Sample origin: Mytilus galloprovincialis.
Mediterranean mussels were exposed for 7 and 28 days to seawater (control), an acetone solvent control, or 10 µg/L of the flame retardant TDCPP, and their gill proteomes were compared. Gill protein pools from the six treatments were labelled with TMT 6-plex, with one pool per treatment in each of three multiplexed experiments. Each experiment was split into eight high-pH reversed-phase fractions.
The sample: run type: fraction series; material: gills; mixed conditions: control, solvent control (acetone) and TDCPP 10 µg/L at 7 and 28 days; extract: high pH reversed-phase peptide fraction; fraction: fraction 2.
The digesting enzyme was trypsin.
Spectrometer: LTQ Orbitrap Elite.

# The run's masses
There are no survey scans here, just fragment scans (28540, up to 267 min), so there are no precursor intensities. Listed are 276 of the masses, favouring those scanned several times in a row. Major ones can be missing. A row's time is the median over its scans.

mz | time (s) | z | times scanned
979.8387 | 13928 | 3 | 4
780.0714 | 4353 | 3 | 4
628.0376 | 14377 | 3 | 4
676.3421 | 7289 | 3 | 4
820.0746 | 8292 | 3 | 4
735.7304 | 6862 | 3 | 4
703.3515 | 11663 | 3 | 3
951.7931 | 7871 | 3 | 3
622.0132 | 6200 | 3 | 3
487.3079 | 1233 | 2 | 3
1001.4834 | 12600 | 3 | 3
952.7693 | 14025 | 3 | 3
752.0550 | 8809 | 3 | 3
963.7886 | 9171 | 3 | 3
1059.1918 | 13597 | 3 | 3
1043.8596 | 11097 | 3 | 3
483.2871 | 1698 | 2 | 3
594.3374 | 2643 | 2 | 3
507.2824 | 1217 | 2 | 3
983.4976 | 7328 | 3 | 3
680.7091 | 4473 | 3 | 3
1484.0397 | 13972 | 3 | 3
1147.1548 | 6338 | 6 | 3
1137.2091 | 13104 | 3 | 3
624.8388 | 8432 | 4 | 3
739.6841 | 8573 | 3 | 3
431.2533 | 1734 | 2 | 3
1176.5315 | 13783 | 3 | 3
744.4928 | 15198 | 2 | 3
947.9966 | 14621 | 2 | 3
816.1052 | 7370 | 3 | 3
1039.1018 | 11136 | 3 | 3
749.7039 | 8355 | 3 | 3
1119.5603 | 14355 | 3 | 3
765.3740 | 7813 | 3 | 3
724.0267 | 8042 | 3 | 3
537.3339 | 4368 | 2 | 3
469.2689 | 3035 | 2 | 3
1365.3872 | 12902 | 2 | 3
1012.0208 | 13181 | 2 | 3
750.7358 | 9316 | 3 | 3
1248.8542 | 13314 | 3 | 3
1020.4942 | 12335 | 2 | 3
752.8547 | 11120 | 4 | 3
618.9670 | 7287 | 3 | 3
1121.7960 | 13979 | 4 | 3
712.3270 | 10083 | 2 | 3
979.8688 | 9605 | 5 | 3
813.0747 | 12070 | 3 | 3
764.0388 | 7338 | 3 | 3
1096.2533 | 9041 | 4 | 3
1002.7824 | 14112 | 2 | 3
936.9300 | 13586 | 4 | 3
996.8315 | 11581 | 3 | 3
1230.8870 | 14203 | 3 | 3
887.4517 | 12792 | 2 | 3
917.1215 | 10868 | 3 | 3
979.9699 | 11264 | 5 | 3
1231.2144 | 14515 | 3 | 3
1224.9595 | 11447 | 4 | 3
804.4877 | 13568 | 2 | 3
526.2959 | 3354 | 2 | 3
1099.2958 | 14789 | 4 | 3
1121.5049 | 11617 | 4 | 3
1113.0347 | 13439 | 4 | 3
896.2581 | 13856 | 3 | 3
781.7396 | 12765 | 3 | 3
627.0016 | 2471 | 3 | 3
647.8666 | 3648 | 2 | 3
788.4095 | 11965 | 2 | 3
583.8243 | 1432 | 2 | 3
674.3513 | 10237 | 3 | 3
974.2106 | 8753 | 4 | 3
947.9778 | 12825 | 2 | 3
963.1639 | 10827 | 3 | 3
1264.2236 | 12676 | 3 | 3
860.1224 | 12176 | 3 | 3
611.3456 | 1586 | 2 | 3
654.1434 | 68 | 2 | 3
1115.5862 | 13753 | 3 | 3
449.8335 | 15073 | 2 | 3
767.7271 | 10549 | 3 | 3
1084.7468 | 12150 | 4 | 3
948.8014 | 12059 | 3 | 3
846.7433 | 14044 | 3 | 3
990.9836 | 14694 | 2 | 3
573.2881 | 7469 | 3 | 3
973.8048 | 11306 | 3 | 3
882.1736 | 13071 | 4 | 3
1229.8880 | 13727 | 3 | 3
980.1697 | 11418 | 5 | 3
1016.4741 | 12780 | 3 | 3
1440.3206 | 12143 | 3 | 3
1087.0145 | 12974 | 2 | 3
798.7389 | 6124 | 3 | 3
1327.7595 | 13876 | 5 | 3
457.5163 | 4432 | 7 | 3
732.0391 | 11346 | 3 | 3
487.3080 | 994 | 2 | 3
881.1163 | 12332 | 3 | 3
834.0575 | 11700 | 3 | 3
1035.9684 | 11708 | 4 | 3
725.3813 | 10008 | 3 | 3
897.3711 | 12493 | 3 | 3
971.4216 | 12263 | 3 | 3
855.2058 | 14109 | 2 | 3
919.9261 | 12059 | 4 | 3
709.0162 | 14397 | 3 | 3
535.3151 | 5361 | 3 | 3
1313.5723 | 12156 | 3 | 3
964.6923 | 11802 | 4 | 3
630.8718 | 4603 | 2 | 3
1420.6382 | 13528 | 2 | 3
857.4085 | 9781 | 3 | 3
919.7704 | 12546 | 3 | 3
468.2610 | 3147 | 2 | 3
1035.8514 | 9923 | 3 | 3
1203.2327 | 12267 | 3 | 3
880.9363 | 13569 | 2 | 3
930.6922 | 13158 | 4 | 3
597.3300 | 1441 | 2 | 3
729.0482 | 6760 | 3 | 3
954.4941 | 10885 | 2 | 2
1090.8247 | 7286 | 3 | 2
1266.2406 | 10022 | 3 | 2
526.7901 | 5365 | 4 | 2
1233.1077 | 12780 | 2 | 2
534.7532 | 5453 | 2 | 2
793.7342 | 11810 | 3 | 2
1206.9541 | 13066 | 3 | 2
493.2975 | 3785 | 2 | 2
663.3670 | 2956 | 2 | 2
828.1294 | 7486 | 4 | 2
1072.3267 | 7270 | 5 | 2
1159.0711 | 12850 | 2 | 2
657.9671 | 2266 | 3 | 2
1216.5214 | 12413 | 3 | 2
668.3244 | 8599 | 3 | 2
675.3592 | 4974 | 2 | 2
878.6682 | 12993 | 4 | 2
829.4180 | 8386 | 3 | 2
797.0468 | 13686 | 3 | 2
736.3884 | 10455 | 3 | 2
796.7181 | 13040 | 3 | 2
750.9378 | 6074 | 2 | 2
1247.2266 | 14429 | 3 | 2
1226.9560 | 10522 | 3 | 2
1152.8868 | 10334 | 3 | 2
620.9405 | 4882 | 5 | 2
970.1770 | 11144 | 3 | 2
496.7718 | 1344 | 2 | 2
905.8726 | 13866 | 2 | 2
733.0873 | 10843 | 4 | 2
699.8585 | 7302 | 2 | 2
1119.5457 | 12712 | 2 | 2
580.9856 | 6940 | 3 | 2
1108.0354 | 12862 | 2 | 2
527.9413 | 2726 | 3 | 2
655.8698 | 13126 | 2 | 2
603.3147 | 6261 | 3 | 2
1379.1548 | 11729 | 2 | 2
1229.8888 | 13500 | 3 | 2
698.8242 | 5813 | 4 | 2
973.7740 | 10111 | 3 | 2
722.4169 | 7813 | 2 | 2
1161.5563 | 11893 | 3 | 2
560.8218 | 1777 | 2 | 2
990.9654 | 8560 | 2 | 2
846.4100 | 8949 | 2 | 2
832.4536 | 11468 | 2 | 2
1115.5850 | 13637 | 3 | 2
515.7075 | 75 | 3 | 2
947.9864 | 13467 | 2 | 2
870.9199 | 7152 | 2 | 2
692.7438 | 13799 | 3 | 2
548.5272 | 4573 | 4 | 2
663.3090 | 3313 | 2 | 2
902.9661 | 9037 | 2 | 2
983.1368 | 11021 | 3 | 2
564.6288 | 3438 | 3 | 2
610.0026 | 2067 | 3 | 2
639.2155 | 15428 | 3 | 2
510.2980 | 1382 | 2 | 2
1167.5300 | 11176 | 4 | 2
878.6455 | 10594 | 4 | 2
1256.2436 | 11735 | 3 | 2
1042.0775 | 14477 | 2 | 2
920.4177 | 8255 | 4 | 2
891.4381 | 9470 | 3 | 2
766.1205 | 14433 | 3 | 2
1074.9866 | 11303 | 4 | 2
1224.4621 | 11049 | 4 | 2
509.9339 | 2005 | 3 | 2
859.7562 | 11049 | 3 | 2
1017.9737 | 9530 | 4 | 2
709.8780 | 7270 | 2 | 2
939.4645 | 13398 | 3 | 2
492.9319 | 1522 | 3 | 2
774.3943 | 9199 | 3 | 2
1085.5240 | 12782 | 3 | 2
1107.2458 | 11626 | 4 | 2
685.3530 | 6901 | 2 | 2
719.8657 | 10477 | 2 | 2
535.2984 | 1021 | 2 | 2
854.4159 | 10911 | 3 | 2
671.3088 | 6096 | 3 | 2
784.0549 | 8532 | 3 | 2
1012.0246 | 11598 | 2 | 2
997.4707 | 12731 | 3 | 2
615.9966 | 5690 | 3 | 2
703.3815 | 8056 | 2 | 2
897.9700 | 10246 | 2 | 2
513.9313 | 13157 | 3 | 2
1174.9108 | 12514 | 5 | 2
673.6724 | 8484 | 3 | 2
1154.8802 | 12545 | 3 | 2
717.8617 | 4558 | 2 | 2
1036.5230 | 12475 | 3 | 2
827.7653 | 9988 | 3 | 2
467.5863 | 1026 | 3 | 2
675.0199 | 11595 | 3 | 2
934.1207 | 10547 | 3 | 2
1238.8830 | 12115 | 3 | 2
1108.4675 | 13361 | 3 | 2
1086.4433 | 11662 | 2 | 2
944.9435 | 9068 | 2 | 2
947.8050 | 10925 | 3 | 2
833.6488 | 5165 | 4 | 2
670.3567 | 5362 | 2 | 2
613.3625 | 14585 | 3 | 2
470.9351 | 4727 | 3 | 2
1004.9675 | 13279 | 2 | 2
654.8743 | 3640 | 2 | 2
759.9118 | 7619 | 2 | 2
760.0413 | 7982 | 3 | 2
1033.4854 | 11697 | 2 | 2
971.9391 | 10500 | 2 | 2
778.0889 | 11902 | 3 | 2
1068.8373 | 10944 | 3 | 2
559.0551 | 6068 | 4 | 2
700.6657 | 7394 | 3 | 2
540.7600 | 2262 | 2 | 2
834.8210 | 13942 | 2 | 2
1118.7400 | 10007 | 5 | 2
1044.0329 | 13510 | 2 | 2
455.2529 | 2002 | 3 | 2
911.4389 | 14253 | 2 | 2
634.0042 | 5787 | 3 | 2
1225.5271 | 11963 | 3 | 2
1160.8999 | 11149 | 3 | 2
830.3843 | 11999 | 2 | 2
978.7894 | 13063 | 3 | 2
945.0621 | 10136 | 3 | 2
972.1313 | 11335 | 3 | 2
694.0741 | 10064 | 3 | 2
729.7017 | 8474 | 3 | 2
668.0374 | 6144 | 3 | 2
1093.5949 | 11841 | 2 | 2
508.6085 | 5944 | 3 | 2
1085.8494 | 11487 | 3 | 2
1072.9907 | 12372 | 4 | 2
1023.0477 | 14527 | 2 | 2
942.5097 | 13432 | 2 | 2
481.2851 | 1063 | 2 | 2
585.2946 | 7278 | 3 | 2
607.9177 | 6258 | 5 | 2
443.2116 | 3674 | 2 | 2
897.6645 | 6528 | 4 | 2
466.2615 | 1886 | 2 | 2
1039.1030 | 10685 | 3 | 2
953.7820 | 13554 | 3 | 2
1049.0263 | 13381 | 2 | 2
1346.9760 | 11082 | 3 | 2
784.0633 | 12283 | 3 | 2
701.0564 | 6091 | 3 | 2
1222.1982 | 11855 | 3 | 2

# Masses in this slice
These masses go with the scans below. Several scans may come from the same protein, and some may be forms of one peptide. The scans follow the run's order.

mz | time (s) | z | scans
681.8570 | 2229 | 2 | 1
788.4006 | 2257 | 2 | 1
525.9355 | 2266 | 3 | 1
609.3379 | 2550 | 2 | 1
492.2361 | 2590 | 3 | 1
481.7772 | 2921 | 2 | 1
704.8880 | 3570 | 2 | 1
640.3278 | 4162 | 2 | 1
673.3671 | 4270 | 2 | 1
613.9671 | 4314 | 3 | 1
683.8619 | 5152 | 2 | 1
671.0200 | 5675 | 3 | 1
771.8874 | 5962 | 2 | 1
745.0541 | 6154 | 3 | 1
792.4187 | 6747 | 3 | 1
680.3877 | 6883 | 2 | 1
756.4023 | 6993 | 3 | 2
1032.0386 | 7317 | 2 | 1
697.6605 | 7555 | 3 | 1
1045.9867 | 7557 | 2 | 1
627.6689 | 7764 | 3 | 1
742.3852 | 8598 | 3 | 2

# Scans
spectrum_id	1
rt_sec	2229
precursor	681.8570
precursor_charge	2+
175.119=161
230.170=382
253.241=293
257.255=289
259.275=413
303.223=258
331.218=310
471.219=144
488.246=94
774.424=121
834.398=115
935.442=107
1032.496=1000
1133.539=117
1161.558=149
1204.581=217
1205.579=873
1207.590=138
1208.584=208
Ion assignments:
- y1 +R, 175.119
- y4 +PSE, 488.246
- y8, 834.398
- y9 +T, 935.442
- y10 +P, 1032.496
- b1 +(+229.16)-T, 331.218
- b6, 774.424
- y4-NH3, 471.219
- a1, 303.223
- intact tag, 230.170
Top candidate: (+229.16)-TPTSASTPSER, probability 99%

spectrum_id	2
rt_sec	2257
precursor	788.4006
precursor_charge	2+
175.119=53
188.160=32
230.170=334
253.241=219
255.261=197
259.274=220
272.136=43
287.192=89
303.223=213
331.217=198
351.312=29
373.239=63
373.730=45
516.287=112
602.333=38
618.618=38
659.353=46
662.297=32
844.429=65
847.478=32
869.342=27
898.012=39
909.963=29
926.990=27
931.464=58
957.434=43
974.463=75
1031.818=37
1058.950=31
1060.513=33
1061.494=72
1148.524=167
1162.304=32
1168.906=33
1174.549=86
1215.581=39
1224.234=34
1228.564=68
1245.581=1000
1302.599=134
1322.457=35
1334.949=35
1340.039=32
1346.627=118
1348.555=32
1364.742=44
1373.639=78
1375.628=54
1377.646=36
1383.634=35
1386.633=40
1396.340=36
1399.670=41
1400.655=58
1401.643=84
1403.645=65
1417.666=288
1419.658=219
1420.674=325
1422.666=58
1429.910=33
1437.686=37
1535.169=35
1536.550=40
Ion assignments:
- y1 +R, 175.119
- y4 +NIN, 516.287
- y9, 974.463
- y10 +S, 1061.494
- y11 +S, 1148.524
- y12 +P, 1245.581
- b1 +(+229.16)-T, 331.217
- b4 +PSS, 602.333
- b5 +G, 659.353
- b7 +GQ, 844.429
- b8 +S, 931.464
- b9 +E, 1060.513
- b10 +N, 1174.549
- y2-NH3, 272.136
- y9-NH3, 957.434
- y12-NH3, 1228.564
- a1, 303.223
- intact tag, 230.170
Top candidate: (+229.16)-TPSSGGQSENINR, probability 99%

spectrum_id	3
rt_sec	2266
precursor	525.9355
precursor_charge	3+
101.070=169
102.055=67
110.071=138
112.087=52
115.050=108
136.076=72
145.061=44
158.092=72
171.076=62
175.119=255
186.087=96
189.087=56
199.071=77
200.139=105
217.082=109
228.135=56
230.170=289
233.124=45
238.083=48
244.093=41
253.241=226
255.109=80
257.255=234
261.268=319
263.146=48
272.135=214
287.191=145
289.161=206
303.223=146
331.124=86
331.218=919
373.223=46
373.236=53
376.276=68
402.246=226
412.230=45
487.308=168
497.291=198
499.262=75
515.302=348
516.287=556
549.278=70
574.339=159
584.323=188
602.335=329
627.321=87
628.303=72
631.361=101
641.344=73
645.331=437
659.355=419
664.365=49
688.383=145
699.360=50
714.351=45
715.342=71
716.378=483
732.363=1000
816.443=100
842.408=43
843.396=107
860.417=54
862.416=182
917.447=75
Same neutral mass as scan 2, at another charge and at about the same time. Shared peaks include scan 2's b1, b4, b5, y1 and y4.
Ion assignments:
- y1 +R, 175.119
- y2 +N, 289.161
- y3 +I, 402.246
- y4 +N, 516.287
- y5 +E, 645.331
- y6 +S, 732.363
- y7 +Q, 860.417
- y8 +G, 917.447
- b1 +(+229.16)-T, 331.218
- b3 +PS, 515.302
- b4 +S, 602.335
- b5 +G, 659.355
- b6 +G, 716.378
- y1-NH3, 158.092
- y2-NH3, 272.135
- y4-NH3, 499.262
- y5-H2O, 627.321
- y5-NH3, 628.303
- y6-H2O, 714.351
- y6-NH3, 715.342
- y7-H2O, 842.408
- y7-NH3, 843.396
- b3-H2O, 497.291
- b4-H2O, 584.323
- b5-H2O, 641.344
- a1, 303.223
- a3, 487.308
- a4, 574.339
- a5, 631.361
- a6, 688.383
- int. GG, 115.050
- int. SG, 145.061
- int. GQ, 186.087
- int. SE-CO, 189.087
- int. SE-H2O, 199.071
- int. NI-CO, 200.139
- int. SE, 217.082
- int. NI, 228.135
- int. EN, 244.093
- int. SEN, 331.124
- imm. Q, 101.070
- imm. E, 102.055
- imm. R-NH3, 112.087
- intact tag, 230.170
Top candidate: (+229.16)-TPSSGGQSENINR, probability 99%

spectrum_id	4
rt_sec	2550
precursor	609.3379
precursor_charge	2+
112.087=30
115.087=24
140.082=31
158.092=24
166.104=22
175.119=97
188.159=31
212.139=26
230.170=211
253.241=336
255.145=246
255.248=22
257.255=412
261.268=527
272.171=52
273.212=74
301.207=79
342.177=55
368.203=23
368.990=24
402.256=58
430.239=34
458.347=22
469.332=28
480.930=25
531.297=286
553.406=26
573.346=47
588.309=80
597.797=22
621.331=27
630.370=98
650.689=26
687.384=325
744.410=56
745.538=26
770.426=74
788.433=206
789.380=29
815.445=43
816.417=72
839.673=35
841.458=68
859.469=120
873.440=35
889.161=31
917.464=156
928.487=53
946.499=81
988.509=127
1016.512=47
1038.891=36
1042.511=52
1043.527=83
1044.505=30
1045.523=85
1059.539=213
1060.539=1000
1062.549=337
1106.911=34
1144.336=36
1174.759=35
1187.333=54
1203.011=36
Ion assignments:
- y1 +R, 175.119
- y2 +P, 272.171
- y4 +AS, 430.239
- y6 +GT, 588.309
- y8 +EV, 816.417
- y9 +T, 917.464
- b1 +(+229.16)-A, 301.207
- b2 +T, 402.256
- b3 +E, 531.297
- b4 +V, 630.370
- b5 +G, 687.384
- b6 +T, 788.433
- b7 +A, 859.469
- b8 +S, 946.499
- y1-NH3, 158.092
- y2-NH3, 255.145
- y3-NH3, 342.177
- b6-H2O, 770.426
- b7-H2O, 841.458
- b8-H2O, 928.487
- a1, 273.212
- imm. R-NH3, 112.087
- intact tag, 230.170
Top candidate: (+229.16)-ATEVGTASPR, probability 99%

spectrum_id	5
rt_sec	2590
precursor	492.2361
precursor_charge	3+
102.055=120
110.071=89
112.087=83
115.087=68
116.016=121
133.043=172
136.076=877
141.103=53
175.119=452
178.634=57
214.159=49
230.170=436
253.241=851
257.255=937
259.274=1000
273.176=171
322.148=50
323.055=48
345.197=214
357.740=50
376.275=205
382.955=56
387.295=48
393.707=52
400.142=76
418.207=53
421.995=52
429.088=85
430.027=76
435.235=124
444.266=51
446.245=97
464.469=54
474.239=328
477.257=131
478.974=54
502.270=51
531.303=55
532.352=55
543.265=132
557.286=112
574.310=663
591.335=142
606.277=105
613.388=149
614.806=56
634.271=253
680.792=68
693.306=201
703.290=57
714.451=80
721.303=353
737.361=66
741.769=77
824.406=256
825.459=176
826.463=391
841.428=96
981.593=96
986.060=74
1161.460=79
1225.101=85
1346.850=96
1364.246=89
Ion assignments:
- y1 +R, 175.119
- y4 +PYR, 591.335
- y6 +SY, 841.428
- b1 +(+229.16)-D, 345.197
- b2 +E, 474.239
- b3 +C(+57.02), 634.271
- b4 +S, 721.303
- y3-NH3, 477.257
- y4-NH3, 574.310
- y6-NH3, 824.406
- b4-H2O, 703.290
- a2, 446.245
- a3, 606.277
- a4, 693.306
- imm. E, 102.055
- imm. R-NH3, 112.087
- imm. C(cam), 133.043
- imm. Y, 136.076
- intact tag, 230.170
Top candidate: (+229.16)-DEC(+57.02)SYPYRR, probability 90%

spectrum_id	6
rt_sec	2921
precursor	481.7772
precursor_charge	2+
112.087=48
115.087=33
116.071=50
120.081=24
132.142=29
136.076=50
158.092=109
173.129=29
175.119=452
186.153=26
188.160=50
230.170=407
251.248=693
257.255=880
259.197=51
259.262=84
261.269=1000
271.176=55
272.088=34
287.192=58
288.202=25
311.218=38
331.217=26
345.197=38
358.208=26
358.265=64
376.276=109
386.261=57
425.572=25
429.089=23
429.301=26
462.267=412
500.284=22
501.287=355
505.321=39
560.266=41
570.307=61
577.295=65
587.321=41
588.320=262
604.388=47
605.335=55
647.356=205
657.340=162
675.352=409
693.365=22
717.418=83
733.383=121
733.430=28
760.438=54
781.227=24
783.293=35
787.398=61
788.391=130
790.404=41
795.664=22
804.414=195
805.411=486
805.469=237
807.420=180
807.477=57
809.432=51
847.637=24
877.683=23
Ion assignments:
- y1 +R, 175.119
- y2 +L, 288.202
- y4 +SS, 462.267
- y5 +D, 577.295
- b1 +(+229.16)-G, 287.192
- b2 +V, 386.261
- b3 +D, 501.287
- b4 +S, 588.320
- b5 +S, 675.352
- y1-NH3, 158.092
- y2-NH3, 271.176
- y3-NH3, 358.208
- y5-NH3, 560.266
- b4-H2O, 570.307
- b5-H2O, 657.340
- a1, 259.197
- a2, 358.265
- a5, 647.356
- imm. R-NH3, 112.087
- intact tag, 230.170
Top candidate: (+229.16)-GVDSSLR, probability 90%

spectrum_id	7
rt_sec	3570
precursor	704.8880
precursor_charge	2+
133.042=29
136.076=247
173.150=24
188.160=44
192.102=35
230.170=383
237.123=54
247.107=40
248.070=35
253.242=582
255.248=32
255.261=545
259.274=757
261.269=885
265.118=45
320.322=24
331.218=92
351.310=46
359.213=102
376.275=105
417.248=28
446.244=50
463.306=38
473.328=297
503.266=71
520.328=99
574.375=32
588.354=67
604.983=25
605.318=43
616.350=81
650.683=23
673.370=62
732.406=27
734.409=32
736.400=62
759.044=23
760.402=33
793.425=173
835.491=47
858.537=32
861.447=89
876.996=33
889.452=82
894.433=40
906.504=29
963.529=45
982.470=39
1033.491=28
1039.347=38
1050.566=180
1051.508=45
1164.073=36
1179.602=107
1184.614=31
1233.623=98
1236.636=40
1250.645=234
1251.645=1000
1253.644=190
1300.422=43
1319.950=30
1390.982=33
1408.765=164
Ion assignments:
- y1 +K(+229.16), 376.275
- y2 +S, 463.306
- y3 +G, 520.328
- y5 +SE, 736.400
- y6 +G, 793.425
- y7 +L, 906.504
- y8 +G, 963.529
- y9 +S, 1050.566
- b1 +(+229.16)-E, 359.213
- b2 +S, 446.244
- b3 +G, 503.266
- b4 +L, 616.350
- b5 +G, 673.370
- b6 +S, 760.402
- b7 +E, 889.452
- b9 +GS, 1033.491
- a1, 331.218
- a4, 588.354
- a6, 732.406
- a7, 861.447
- precursor, 1408.765
- intact tag, 230.170
Top candidate: (+229.16)-ESGLGSEGSK(+229.16), probability 99%

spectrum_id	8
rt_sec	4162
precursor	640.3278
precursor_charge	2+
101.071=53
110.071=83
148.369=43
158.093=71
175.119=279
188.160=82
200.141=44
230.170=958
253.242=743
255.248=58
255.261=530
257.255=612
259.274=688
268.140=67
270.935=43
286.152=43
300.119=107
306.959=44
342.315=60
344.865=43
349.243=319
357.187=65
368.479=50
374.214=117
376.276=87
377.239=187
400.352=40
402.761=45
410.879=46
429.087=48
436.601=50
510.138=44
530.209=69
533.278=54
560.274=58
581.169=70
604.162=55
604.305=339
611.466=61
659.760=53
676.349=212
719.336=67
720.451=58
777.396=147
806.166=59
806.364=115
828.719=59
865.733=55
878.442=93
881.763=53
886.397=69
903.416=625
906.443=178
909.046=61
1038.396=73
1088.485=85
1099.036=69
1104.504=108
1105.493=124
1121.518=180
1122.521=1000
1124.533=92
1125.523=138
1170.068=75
Ion assignments:
- y1 +R, 175.119
- y3 +AQ, 374.214
- y5 +TE, 604.305
- y6 +D, 719.336
- y7 +S, 806.364
- y8 +P, 903.416
- b1 +(+229.16)-F, 377.239
- b4 +PSD, 676.349
- b5 +T, 777.396
- b6 +E, 906.443
- y1-NH3, 158.093
- y2-NH3, 286.152
- y3-NH3, 357.187
- y8-NH3, 886.397
- a1, 349.243
- a6, 878.442
- int. PSD, 300.119
- int. PSDTE, 530.209
- imm. Q, 101.071
- intact tag, 230.170
Top candidate: (+229.16)-FPSDTEAQR, probability 99%

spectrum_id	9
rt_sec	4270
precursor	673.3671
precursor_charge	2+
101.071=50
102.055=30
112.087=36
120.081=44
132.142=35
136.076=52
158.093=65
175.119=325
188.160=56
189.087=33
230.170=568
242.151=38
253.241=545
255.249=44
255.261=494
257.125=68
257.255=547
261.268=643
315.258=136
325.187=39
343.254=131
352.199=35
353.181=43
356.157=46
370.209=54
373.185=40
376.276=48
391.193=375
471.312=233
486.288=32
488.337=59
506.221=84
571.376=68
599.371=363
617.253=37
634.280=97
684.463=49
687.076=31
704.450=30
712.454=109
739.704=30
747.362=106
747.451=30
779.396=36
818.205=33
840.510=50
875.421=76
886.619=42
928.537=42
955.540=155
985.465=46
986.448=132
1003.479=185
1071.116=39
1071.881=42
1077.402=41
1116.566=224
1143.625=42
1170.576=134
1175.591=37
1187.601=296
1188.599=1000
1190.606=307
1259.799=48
Ion assignments:
- y1 +R, 175.119
- y3 +SE, 391.193
- y4 +D, 506.221
- y5 +Q, 634.280
- y6 +I, 747.362
- y7 +Q, 875.421
- y8 +Q, 1003.479
- b1 +(+229.16)-I, 343.254
- b2 +Q, 471.312
- b3 +Q, 599.371
- b4 +I, 712.454
- b5 +Q, 840.510
- b6 +D, 955.540
- y1-NH3, 158.093
- y3-H2O, 373.185
- y5-NH3, 617.253
- y8-H2O, 985.465
- y8-NH3, 986.448
- a1, 315.258
- a3, 571.376
- a4, 684.463
- int. QQI, 370.209
- imm. Q, 101.071
- imm. E, 102.055
- imm. R-NH3, 112.087
- intact tag, 230.170
Top candidate: (+229.16)-IQQIQDSER, probability 99%

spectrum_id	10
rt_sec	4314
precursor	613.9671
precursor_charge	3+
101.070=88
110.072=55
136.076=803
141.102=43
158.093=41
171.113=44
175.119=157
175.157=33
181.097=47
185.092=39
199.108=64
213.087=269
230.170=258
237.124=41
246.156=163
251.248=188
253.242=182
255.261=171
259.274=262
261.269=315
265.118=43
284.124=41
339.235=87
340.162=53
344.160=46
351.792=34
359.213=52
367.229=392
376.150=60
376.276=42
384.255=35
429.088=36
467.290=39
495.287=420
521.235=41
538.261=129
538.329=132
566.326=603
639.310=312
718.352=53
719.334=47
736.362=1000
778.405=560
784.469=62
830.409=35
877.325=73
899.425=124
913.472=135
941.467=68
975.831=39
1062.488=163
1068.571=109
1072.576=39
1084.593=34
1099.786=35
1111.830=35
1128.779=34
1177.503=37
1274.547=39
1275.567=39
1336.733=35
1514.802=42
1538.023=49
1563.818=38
Ion assignments:
- y1 +R, 175.119
- y2 +A, 246.156
- y4 +YE, 538.261
- y5 +T, 639.310
- y6 +P, 736.362
- y7 +Y, 899.425
- y8 +Y, 1062.488
- b1 +(+229.16)-H, 367.229
- b2 +Q, 495.287
- b3 +A, 566.326
- b5 +PD, 778.405
- b6 +Y, 941.467
- y1-NH3, 158.093
- y4-NH3, 521.235
- y6-H2O, 718.352
- y6-NH3, 719.334
- a1, 339.235
- a2, 467.290
- a3, 538.329
- a6, 913.472
- int. PT-CO, 171.113
- int. PT-H2O, 181.097
- int. PD-CO, 185.092
- int. PT, 199.108
- int. PD, 213.087
- int. TY-CO, 237.124
- int. TY, 265.118
- int. APD, 284.124
- int. PDY, 376.150
- imm. Q, 101.070
- imm. H, 110.072
- imm. Y, 136.076
- intact tag, 230.170
Top candidate: (+229.16)-HQAPDYYPTYEAR, probability 99%

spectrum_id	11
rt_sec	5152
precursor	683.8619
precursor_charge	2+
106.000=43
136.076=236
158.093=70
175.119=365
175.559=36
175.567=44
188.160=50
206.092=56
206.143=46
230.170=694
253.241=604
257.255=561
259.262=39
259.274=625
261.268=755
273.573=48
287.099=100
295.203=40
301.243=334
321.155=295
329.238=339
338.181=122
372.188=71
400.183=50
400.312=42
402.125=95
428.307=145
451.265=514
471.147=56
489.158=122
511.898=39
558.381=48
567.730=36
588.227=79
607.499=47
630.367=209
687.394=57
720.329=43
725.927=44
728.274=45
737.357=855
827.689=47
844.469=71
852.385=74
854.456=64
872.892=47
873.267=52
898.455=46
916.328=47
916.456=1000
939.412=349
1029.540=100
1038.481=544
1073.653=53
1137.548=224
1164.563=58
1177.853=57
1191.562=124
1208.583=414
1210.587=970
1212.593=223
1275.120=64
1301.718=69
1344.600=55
Ion assignments:
- y1 +R, 175.119
- y2 +Y, 338.181
- y3 +I, 451.265
- y7, 737.357
- y8 +N(+0.98), 852.385
- y9 +S, 939.412
- y10 +V, 1038.481
- b1 +(+229.16)-V, 329.238
- b2 +V, 428.307
- b4 +SN(+0.98), 630.367
- b8, 916.456
- b9 +I, 1029.540
- y1-NH3, 158.093
- y2-NH3, 321.155
- y7-NH3, 720.329
- a1, 301.243
- a2, 400.312
- int. N(+0.98)GGG, 287.099
- imm. Y, 136.076
- intact tag, 230.170
Top candidate: (+229.16)-VVSN(+0.98)GGGDIYR, probability 99%

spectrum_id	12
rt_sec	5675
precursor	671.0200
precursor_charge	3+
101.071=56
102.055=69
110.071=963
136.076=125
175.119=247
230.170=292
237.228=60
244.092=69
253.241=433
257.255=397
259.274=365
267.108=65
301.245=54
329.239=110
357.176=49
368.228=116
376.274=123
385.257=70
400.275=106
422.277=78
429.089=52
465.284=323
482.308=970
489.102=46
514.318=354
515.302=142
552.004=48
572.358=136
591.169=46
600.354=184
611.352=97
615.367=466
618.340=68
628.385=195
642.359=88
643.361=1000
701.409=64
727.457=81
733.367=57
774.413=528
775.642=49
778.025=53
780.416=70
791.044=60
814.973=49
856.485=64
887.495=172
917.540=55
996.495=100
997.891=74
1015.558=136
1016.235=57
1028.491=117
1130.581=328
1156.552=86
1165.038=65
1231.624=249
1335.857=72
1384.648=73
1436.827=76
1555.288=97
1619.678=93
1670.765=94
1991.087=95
Ion assignments:
- y1 +R, 175.119
- y3 +PL, 385.257
- y4 +P, 482.308
- y5 +E, 611.352
- y6 +Y, 774.413
- y7 +I, 887.495
- y8 +Q, 1015.558
- y9 +D, 1130.581
- y10 +T, 1231.624
- b1 +(+229.16)-V, 329.239
- b2 +A, 400.275
- b3 +N, 514.318
- b4 +E, 643.361
- b5 +H, 780.416
- b7 +TD, 996.495
- y3-NH3, 368.228
- y4-NH3, 465.284
- a1, 301.245
- a4, 615.367
- int. NE, 244.092
- int. EH, 267.108
- int. DQI, 357.176
- imm. Q, 101.071
- imm. E, 102.055
- imm. H, 110.071
- imm. Y, 136.076
- intact tag, 230.170
Top candidate: (+229.16)-VANEHTDQIYEPPLR, probability 99%

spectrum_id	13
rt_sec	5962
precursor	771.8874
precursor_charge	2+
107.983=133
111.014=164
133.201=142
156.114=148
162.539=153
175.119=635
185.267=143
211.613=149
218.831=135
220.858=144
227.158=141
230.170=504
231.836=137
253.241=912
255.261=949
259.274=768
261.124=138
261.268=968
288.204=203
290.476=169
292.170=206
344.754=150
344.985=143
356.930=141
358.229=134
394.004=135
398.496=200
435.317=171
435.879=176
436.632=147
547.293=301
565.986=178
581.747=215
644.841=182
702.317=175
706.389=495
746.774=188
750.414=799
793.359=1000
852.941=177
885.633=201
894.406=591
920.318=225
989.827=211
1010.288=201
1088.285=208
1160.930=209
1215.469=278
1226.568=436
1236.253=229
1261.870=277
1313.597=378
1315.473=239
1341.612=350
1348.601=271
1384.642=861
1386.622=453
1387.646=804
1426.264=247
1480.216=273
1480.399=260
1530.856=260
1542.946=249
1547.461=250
Ion assignments:
- y1 +R, 175.119
- y2 +I, 288.204
- y6, 750.414
- y10, 1226.568
- b3 +(+229.16)-STE, 547.293
- b5 +MD, 793.359
- b6 +T, 894.406
- intact tag, 230.170
Top candidate: (+229.16)-STEMDTPYTIR, probability 85%

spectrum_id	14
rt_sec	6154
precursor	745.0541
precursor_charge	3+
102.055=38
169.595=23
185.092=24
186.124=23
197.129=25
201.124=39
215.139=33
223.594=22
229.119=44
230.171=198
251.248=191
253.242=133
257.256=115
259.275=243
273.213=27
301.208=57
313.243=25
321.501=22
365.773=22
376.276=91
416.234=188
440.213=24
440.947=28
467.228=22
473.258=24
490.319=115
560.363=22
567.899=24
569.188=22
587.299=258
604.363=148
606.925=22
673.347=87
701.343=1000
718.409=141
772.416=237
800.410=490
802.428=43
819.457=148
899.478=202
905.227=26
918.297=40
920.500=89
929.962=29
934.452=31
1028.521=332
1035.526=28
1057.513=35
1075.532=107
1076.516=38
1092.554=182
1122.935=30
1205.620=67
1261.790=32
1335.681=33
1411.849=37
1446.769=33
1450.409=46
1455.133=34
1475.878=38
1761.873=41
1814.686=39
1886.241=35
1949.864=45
Ion assignments:
- y1 +K(+229.16), 376.276
- y2 +N, 490.319
- y3 +N, 604.363
- y4 +N, 718.409
- y5 +T, 819.457
- y6 +T, 920.500
- y7 +D, 1035.526
- y8 +G, 1092.554
- b1 +(+229.16)-A, 301.208
- b2 +N(+0.98), 416.234
- b3 +G, 473.258
- b4 +N, 587.299
- b5 +N, 701.343
- b6 +V, 800.410
- b7 +V, 899.478
- b8 +E, 1028.521
- y5-NH3, 802.428
- y8-NH3, 1075.532
- a1, 273.213
- a5, 673.347
- a6, 772.416
- int. VE-CO, 201.124
- int. VE, 229.119
- imm. E, 102.055
- intact tag, 230.171
Top candidate: (+229.16)-AN(+0.98)GNNVVEIGDTTNNNK(+229.16), probability 99%

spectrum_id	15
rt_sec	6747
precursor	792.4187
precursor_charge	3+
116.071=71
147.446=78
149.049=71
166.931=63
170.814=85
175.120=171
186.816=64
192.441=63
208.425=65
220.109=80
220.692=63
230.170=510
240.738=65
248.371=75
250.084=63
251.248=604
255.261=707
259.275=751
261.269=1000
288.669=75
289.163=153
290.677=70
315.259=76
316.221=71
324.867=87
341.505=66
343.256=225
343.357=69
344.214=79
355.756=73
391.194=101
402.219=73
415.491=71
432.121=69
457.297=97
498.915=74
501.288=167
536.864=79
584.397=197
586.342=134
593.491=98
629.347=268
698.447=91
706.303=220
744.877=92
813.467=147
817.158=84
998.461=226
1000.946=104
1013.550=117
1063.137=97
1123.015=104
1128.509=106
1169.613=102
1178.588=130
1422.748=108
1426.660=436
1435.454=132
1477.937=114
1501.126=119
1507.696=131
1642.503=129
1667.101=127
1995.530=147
Ion assignments:
- y1 +R, 175.120
- y3 +TD, 391.194
- y6 +EAD, 706.303
- y8 +K(+229.16)D, 1178.588
- b1 +(+229.16)-I, 343.256
- b3 +LQ, 584.397
- b4 +N, 698.447
- b5 +D, 813.467
- b7 +EA, 1013.550
- a1, 315.259
- intact tag, 230.170
Top candidate: (+229.16)-ILQNDEAIAK(+229.16)DEADTDR, probability 90%

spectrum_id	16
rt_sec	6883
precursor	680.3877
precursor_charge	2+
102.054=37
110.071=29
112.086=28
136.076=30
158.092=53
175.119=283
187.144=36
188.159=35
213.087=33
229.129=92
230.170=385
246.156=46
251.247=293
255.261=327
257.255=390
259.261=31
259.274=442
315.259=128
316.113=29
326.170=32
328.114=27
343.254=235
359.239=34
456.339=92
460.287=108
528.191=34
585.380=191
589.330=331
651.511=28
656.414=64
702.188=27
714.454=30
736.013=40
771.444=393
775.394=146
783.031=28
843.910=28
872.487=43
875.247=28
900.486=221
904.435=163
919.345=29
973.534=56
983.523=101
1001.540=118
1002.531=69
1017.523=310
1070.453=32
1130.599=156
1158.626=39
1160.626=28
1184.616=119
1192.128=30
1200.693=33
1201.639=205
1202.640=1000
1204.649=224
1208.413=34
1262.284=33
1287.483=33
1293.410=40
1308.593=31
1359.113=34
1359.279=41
Ion assignments:
- y1 +R, 175.119
- y2 +A, 246.156
- y3 +L, 359.239
- y4 +T, 460.287
- y5 +E, 589.330
- y7 +AD, 775.394
- y8 +E, 904.435
- y9 +I, 1017.523
- b1 +(+229.16)-L, 343.254
- b2 +I, 456.339
- b3 +E, 585.380
- b4 +A, 656.414
- b5 +D, 771.444
- b6 +E, 900.486
- b7 +T, 1001.540
- y1-NH3, 158.092
- y2-NH3, 229.129
- b7-H2O, 983.523
- a1, 315.259
- a6, 872.487
- a7, 973.534
- int. EAD, 316.113
- imm. E, 102.054
- imm. R-NH3, 112.086
- intact tag, 230.170
Top candidate: (+229.16)-LIEADETLAR, probability 99%

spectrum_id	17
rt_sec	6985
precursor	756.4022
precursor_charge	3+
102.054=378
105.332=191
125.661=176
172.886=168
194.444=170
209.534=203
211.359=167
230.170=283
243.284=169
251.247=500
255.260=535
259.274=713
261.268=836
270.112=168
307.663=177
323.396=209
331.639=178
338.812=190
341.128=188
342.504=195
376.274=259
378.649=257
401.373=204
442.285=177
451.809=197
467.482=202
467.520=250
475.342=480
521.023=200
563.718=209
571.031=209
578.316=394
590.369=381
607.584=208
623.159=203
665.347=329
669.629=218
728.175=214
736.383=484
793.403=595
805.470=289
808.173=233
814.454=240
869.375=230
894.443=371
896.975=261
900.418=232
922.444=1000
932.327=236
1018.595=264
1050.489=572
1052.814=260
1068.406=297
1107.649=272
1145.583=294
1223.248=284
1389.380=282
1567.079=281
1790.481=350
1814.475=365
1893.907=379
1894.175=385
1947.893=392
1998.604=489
Ion assignments:
- y1 +K(+229.16), 376.274
- y2 +V, 475.342
- y3 +D, 590.369
- y7, 1018.595
- b3 +(+229.16)-AYN, 578.316
- b4 +S, 665.347
- b5 +A, 736.383
- b6 +G, 793.403
- b7 +E, 922.444
- a7, 894.443
- imm. E, 102.054
- intact tag, 230.170
Top candidate: (+229.16)-AYNSAGEQQATIDVDVK(+229.16), probability 99%

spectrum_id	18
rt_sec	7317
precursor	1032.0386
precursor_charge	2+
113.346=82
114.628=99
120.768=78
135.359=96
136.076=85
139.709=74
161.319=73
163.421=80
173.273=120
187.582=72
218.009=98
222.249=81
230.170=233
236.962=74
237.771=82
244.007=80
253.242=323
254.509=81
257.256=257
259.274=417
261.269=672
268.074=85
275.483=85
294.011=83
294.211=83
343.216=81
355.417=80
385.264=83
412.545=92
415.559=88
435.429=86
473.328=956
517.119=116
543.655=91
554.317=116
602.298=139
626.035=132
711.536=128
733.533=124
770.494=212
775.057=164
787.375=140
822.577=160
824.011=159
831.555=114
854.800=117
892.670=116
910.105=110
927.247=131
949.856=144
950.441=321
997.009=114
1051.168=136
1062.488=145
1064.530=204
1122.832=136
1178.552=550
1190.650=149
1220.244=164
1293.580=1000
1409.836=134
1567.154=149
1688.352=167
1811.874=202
Ion assignments:
- y2 +PK(+229.16), 473.328
- y5 +PTV, 770.494
- b4, 602.298
- b6 +QG, 787.375
- b7 +Y, 950.441
- b9 +LD, 1178.552
- b10 +D, 1293.580
- imm. Y, 136.076
- intact tag, 230.170
Top candidate: (+229.16)-GDEAQGYLDDPTVPK(+229.16), probability 90%

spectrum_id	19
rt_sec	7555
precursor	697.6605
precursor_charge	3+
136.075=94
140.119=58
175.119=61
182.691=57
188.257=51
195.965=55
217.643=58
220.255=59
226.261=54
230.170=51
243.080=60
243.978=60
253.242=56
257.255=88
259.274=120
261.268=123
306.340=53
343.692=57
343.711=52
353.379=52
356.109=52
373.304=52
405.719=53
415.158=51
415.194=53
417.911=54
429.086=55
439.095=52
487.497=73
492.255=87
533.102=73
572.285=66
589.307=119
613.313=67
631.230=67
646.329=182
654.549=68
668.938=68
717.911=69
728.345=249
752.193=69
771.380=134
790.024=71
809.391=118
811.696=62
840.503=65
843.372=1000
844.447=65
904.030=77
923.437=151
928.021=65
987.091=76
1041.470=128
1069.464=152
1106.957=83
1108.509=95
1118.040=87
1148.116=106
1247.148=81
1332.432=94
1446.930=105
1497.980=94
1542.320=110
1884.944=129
Ion assignments:
- y1 +R, 175.119
- y4 +PGY, 492.255
- y5 +P, 589.307
- y6 +G, 646.329
- y7 +Y, 809.391
- y8 +N, 923.437
- b3 +(+229.16)-YGY, 613.313
- b4 +D, 728.345
- b5 +D, 843.372
- b7 +PE, 1069.464
- y5-NH3, 572.285
- a7, 1041.470
- int. YGPP, 415.194
- imm. Y, 136.075
- intact tag, 230.170
Top candidate: (+229.16)-YGYDDPEVNYGPPGYR, probability 99%

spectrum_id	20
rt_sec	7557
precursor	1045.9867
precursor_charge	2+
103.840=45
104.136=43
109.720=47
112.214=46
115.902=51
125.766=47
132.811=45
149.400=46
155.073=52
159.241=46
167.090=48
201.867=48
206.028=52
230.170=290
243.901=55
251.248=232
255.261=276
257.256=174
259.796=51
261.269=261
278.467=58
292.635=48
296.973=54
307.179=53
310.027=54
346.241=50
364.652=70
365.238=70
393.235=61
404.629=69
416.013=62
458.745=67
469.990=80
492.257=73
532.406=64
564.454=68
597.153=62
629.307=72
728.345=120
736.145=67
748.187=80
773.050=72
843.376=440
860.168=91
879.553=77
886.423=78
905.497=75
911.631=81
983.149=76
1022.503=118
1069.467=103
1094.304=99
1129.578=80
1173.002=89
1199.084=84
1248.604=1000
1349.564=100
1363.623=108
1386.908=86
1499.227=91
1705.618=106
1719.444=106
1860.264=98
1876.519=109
Same neutral mass as scan 19, in a different charge state and at about the same time. Shared peaks include that scan's b4, b5, b7 and y4.
Ion assignments:
- y4, 492.257
- y9, 1022.503
- y11 +PE, 1248.604
- y12 +D, 1363.623
- b1 +(+229.16)-Y, 393.235
- b4 +GYD, 728.345
- b5 +D, 843.376
- b7 +PE, 1069.467
- y6-NH3, 629.307
- a1, 365.238
- intact tag, 230.170
Top candidate: (+229.16)-YGYDDPEVNYGPPGYR, probability 90%

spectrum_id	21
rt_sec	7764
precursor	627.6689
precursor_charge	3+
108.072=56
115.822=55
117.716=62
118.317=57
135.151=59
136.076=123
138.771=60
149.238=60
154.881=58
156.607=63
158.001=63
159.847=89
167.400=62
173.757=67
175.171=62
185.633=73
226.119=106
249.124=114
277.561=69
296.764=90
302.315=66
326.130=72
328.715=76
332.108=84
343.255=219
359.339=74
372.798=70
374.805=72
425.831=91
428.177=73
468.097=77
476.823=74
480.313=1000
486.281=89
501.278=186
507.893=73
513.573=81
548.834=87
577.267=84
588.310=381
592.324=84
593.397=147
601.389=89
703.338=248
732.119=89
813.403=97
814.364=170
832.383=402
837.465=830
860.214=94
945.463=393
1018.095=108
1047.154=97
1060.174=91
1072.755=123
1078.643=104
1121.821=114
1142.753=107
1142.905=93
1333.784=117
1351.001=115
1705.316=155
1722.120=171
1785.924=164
Ion assignments:
- y4, 501.278
- y5 +S, 588.310
- y6 +D, 703.338
- y7 +E, 832.383
- y8 +L, 945.463
- b1 +(+229.16)-L, 343.255
- b2 +H, 480.313
- b3 +L, 593.397
- b5 +ED, 837.465
- y7-H2O, 814.364
- int. PQ, 226.119
- int. EDS, 332.108
- int. DSPQ, 428.177
Top candidate: (+229.16)-LHLEDVLEDSPQTR, probability 99%

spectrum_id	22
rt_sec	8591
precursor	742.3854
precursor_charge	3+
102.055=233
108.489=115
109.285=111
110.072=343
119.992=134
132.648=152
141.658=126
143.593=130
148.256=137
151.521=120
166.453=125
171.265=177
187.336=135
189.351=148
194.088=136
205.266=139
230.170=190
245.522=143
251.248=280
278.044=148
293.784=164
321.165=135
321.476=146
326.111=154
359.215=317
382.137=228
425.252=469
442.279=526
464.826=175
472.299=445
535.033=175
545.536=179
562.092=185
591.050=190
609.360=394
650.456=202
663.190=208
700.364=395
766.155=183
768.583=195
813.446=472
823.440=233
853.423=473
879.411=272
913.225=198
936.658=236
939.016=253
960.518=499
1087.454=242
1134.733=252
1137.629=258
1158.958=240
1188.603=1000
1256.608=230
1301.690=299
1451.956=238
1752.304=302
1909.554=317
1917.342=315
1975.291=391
Ion assignments:
- y4, 442.279
- y6 +EE, 700.364
- y7 +I, 813.446
- y8 +F, 960.518
- y10 +NN, 1188.603
- y11 +I, 1301.690
- b1 +(+229.16)-E, 359.215
- b2 +L, 472.299
- b3 +H, 609.360
- b5 +ED, 853.423
- y4-NH3, 425.252
- int. HED, 382.137
- imm. E, 102.055
- imm. H, 110.072
- intact tag, 230.170
Top candidate: (+229.16)-ELHEDAINNFIEEPGLR, probability 99%

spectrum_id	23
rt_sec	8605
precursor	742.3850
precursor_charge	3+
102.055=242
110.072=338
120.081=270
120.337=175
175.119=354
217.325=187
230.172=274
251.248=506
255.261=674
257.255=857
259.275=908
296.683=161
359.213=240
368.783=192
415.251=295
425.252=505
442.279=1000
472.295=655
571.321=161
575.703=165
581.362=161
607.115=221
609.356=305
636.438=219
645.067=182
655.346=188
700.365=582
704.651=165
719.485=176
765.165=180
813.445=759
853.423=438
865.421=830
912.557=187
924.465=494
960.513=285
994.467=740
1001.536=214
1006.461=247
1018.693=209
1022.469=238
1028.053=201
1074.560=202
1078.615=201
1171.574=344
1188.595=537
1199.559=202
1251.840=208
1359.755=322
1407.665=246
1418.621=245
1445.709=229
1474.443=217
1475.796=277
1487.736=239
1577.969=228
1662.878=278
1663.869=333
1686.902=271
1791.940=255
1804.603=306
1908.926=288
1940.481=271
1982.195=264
Same precursor as scan 22 and at about the same time. The peaks in common include scan 22's b2, b3, b5, y4, y6, y7, y8 and y10.
Ion assignments:
- y1 +R, 175.119
- y4 +PGL, 442.279
- y5 +E, 571.321
- y6 +E, 700.365
- y7 +I, 813.445
- y8 +F, 960.513
- y9 +N, 1074.560
- y10 +N, 1188.595
- y13 +DAI, 1487.736
- b1 +(+229.16)-E, 359.213
- b2 +L, 472.295
- b3 +H, 609.356
- b5 +ED, 853.423
- b6 +A, 924.465
- y4-NH3, 425.252
- y10-NH3, 1171.574
- a3, 581.362
- imm. E, 102.055
- imm. H, 110.072
- imm. F, 120.081
- intact tag, 230.172
Top candidate: (+229.16)-ELHEDAINNFIEEPGLR, probability 99%

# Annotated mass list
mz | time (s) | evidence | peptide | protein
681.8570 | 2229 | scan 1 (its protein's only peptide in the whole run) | (+229.16)-TPTSASTPSER | BEACH-type PH domain-containing protein (A0A8B6HF22) (rests on one peptide)
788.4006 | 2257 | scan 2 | (+229.16)-TPSSGGQSENINR | Hemicentin (A0A8B6GHQ6)
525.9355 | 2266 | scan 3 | (+229.16)-TPSSGGQSENINR | Hemicentin (A0A8B6GHQ6)
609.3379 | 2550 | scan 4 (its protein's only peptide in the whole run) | (+229.16)-ATEVGTASPR | Protocadherin Fat 4 (A0A8B6DLH2) (rests on one peptide)
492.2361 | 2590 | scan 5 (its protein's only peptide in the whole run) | (+229.16)-DEC(+57.02)SYPYRR | C-type lectin domain-containing protein (A0A8B6F1Y5) (rests on one peptide)
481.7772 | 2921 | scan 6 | (+229.16)-GVDSSLR | Receptor-interacting serine/threonine-protein kinase 1 (A0A8B6D6Q9)
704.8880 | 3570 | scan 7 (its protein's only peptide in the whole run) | (+229.16)-ESGLGSEGSK(+229.16) | Succinate-semialdehyde dehydrogenase (A0A8B6FPV6) (rests on one peptide)
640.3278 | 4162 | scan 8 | (+229.16)-FPSDTEAQR | Uncharacterized protein (A0A8B6DTP8)
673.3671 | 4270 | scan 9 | (+229.16)-IQQIQDSER | Receptor-interacting serine/threonine-protein kinase 1 (A0A8B6D6Q9)
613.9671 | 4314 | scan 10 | (+229.16)-HQAPDYYPTYEAR | Uncharacterized protein (A0A8B6DTP8)
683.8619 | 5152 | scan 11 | (+229.16)-VVSN(+0.98)GGGDIYR | Hemicentin (A0A8B6GHQ6)
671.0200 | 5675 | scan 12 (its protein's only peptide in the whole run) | (+229.16)-VANEHTDQIYEPPLR | Myosin VII (A0A8B6H951) (rests on one peptide)
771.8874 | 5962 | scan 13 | (+229.16)-STEMDTPYTIR | Ubiquitin-like domain-containing protein (A0A8B6FCP3)
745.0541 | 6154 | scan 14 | (+229.16)-AN(+0.98)GNNVVEIGDTTNNNK(+229.16) | Hemicentin (A0A8B6GHQ6)
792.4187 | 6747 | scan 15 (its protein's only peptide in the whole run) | (+229.16)-ILQNDEAIAK(+229.16)DEADTDR | Ras-related protein Rab (A0A8B6FIM7) (rests on one peptide)
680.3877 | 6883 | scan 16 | (+229.16)-LIEADETLAR | Receptor-interacting serine/threonine-protein kinase 1 (A0A8B6D6Q9)
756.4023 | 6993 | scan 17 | (+229.16)-AYNSAGEQQATIDVDVK(+229.16) | Hemicentin (A0A8B6GHQ6)
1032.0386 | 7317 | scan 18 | (+229.16)-GDEAQGYLDDPTVPK(+229.16) | Glucose-6-phosphate 1-dehydrogenase (A0A8B6F4F8)
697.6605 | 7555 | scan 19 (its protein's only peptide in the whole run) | (+229.16)-YGYDDPEVNYGPPGYR | Uncharacterized protein (A0A8B6CWA6) (rests on one peptide)
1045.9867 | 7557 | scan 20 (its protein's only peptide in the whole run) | (+229.16)-YGYDDPEVNYGPPGYR | Uncharacterized protein (A0A8B6CWA6) (rests on one peptide)
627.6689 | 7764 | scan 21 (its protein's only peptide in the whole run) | (+229.16)-LHLEDVLEDSPQTR | DCC-interacting protein 13 alpha (A0A8B6C3Q9) (rests on one peptide)
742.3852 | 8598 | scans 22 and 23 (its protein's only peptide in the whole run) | (+229.16)-ELHEDAINNFIEEPGLR | Dynein heavy chain, axonemal (A0A8B6HBF9) (rests on one peptide)

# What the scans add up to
- Scans 2, 3, 11, 14 and 17: 4 peptides of Hemicentin (MGAL_10B052986, A0A8B6GHQ6). These scans cover residues 891-903, 3035-3051, 3754-3770 and 4040-4050 of its 4073 residues.
- Scans 6, 9 and 16: 3 peptides of Receptor-interacting serine/threonine-protein kinase 1 (MGAL_10B040088, A0A8B6D6Q9). These scans cover residues 431-440, 549-555 and 641-649 of its 1051 residues.
- Scans 8 and 10: 2 peptides of Uncharacterized protein (MGAL_10B028609, A0A8B6DTP8). These scans cover residues 65-77 and 434-442 of its 476 residues.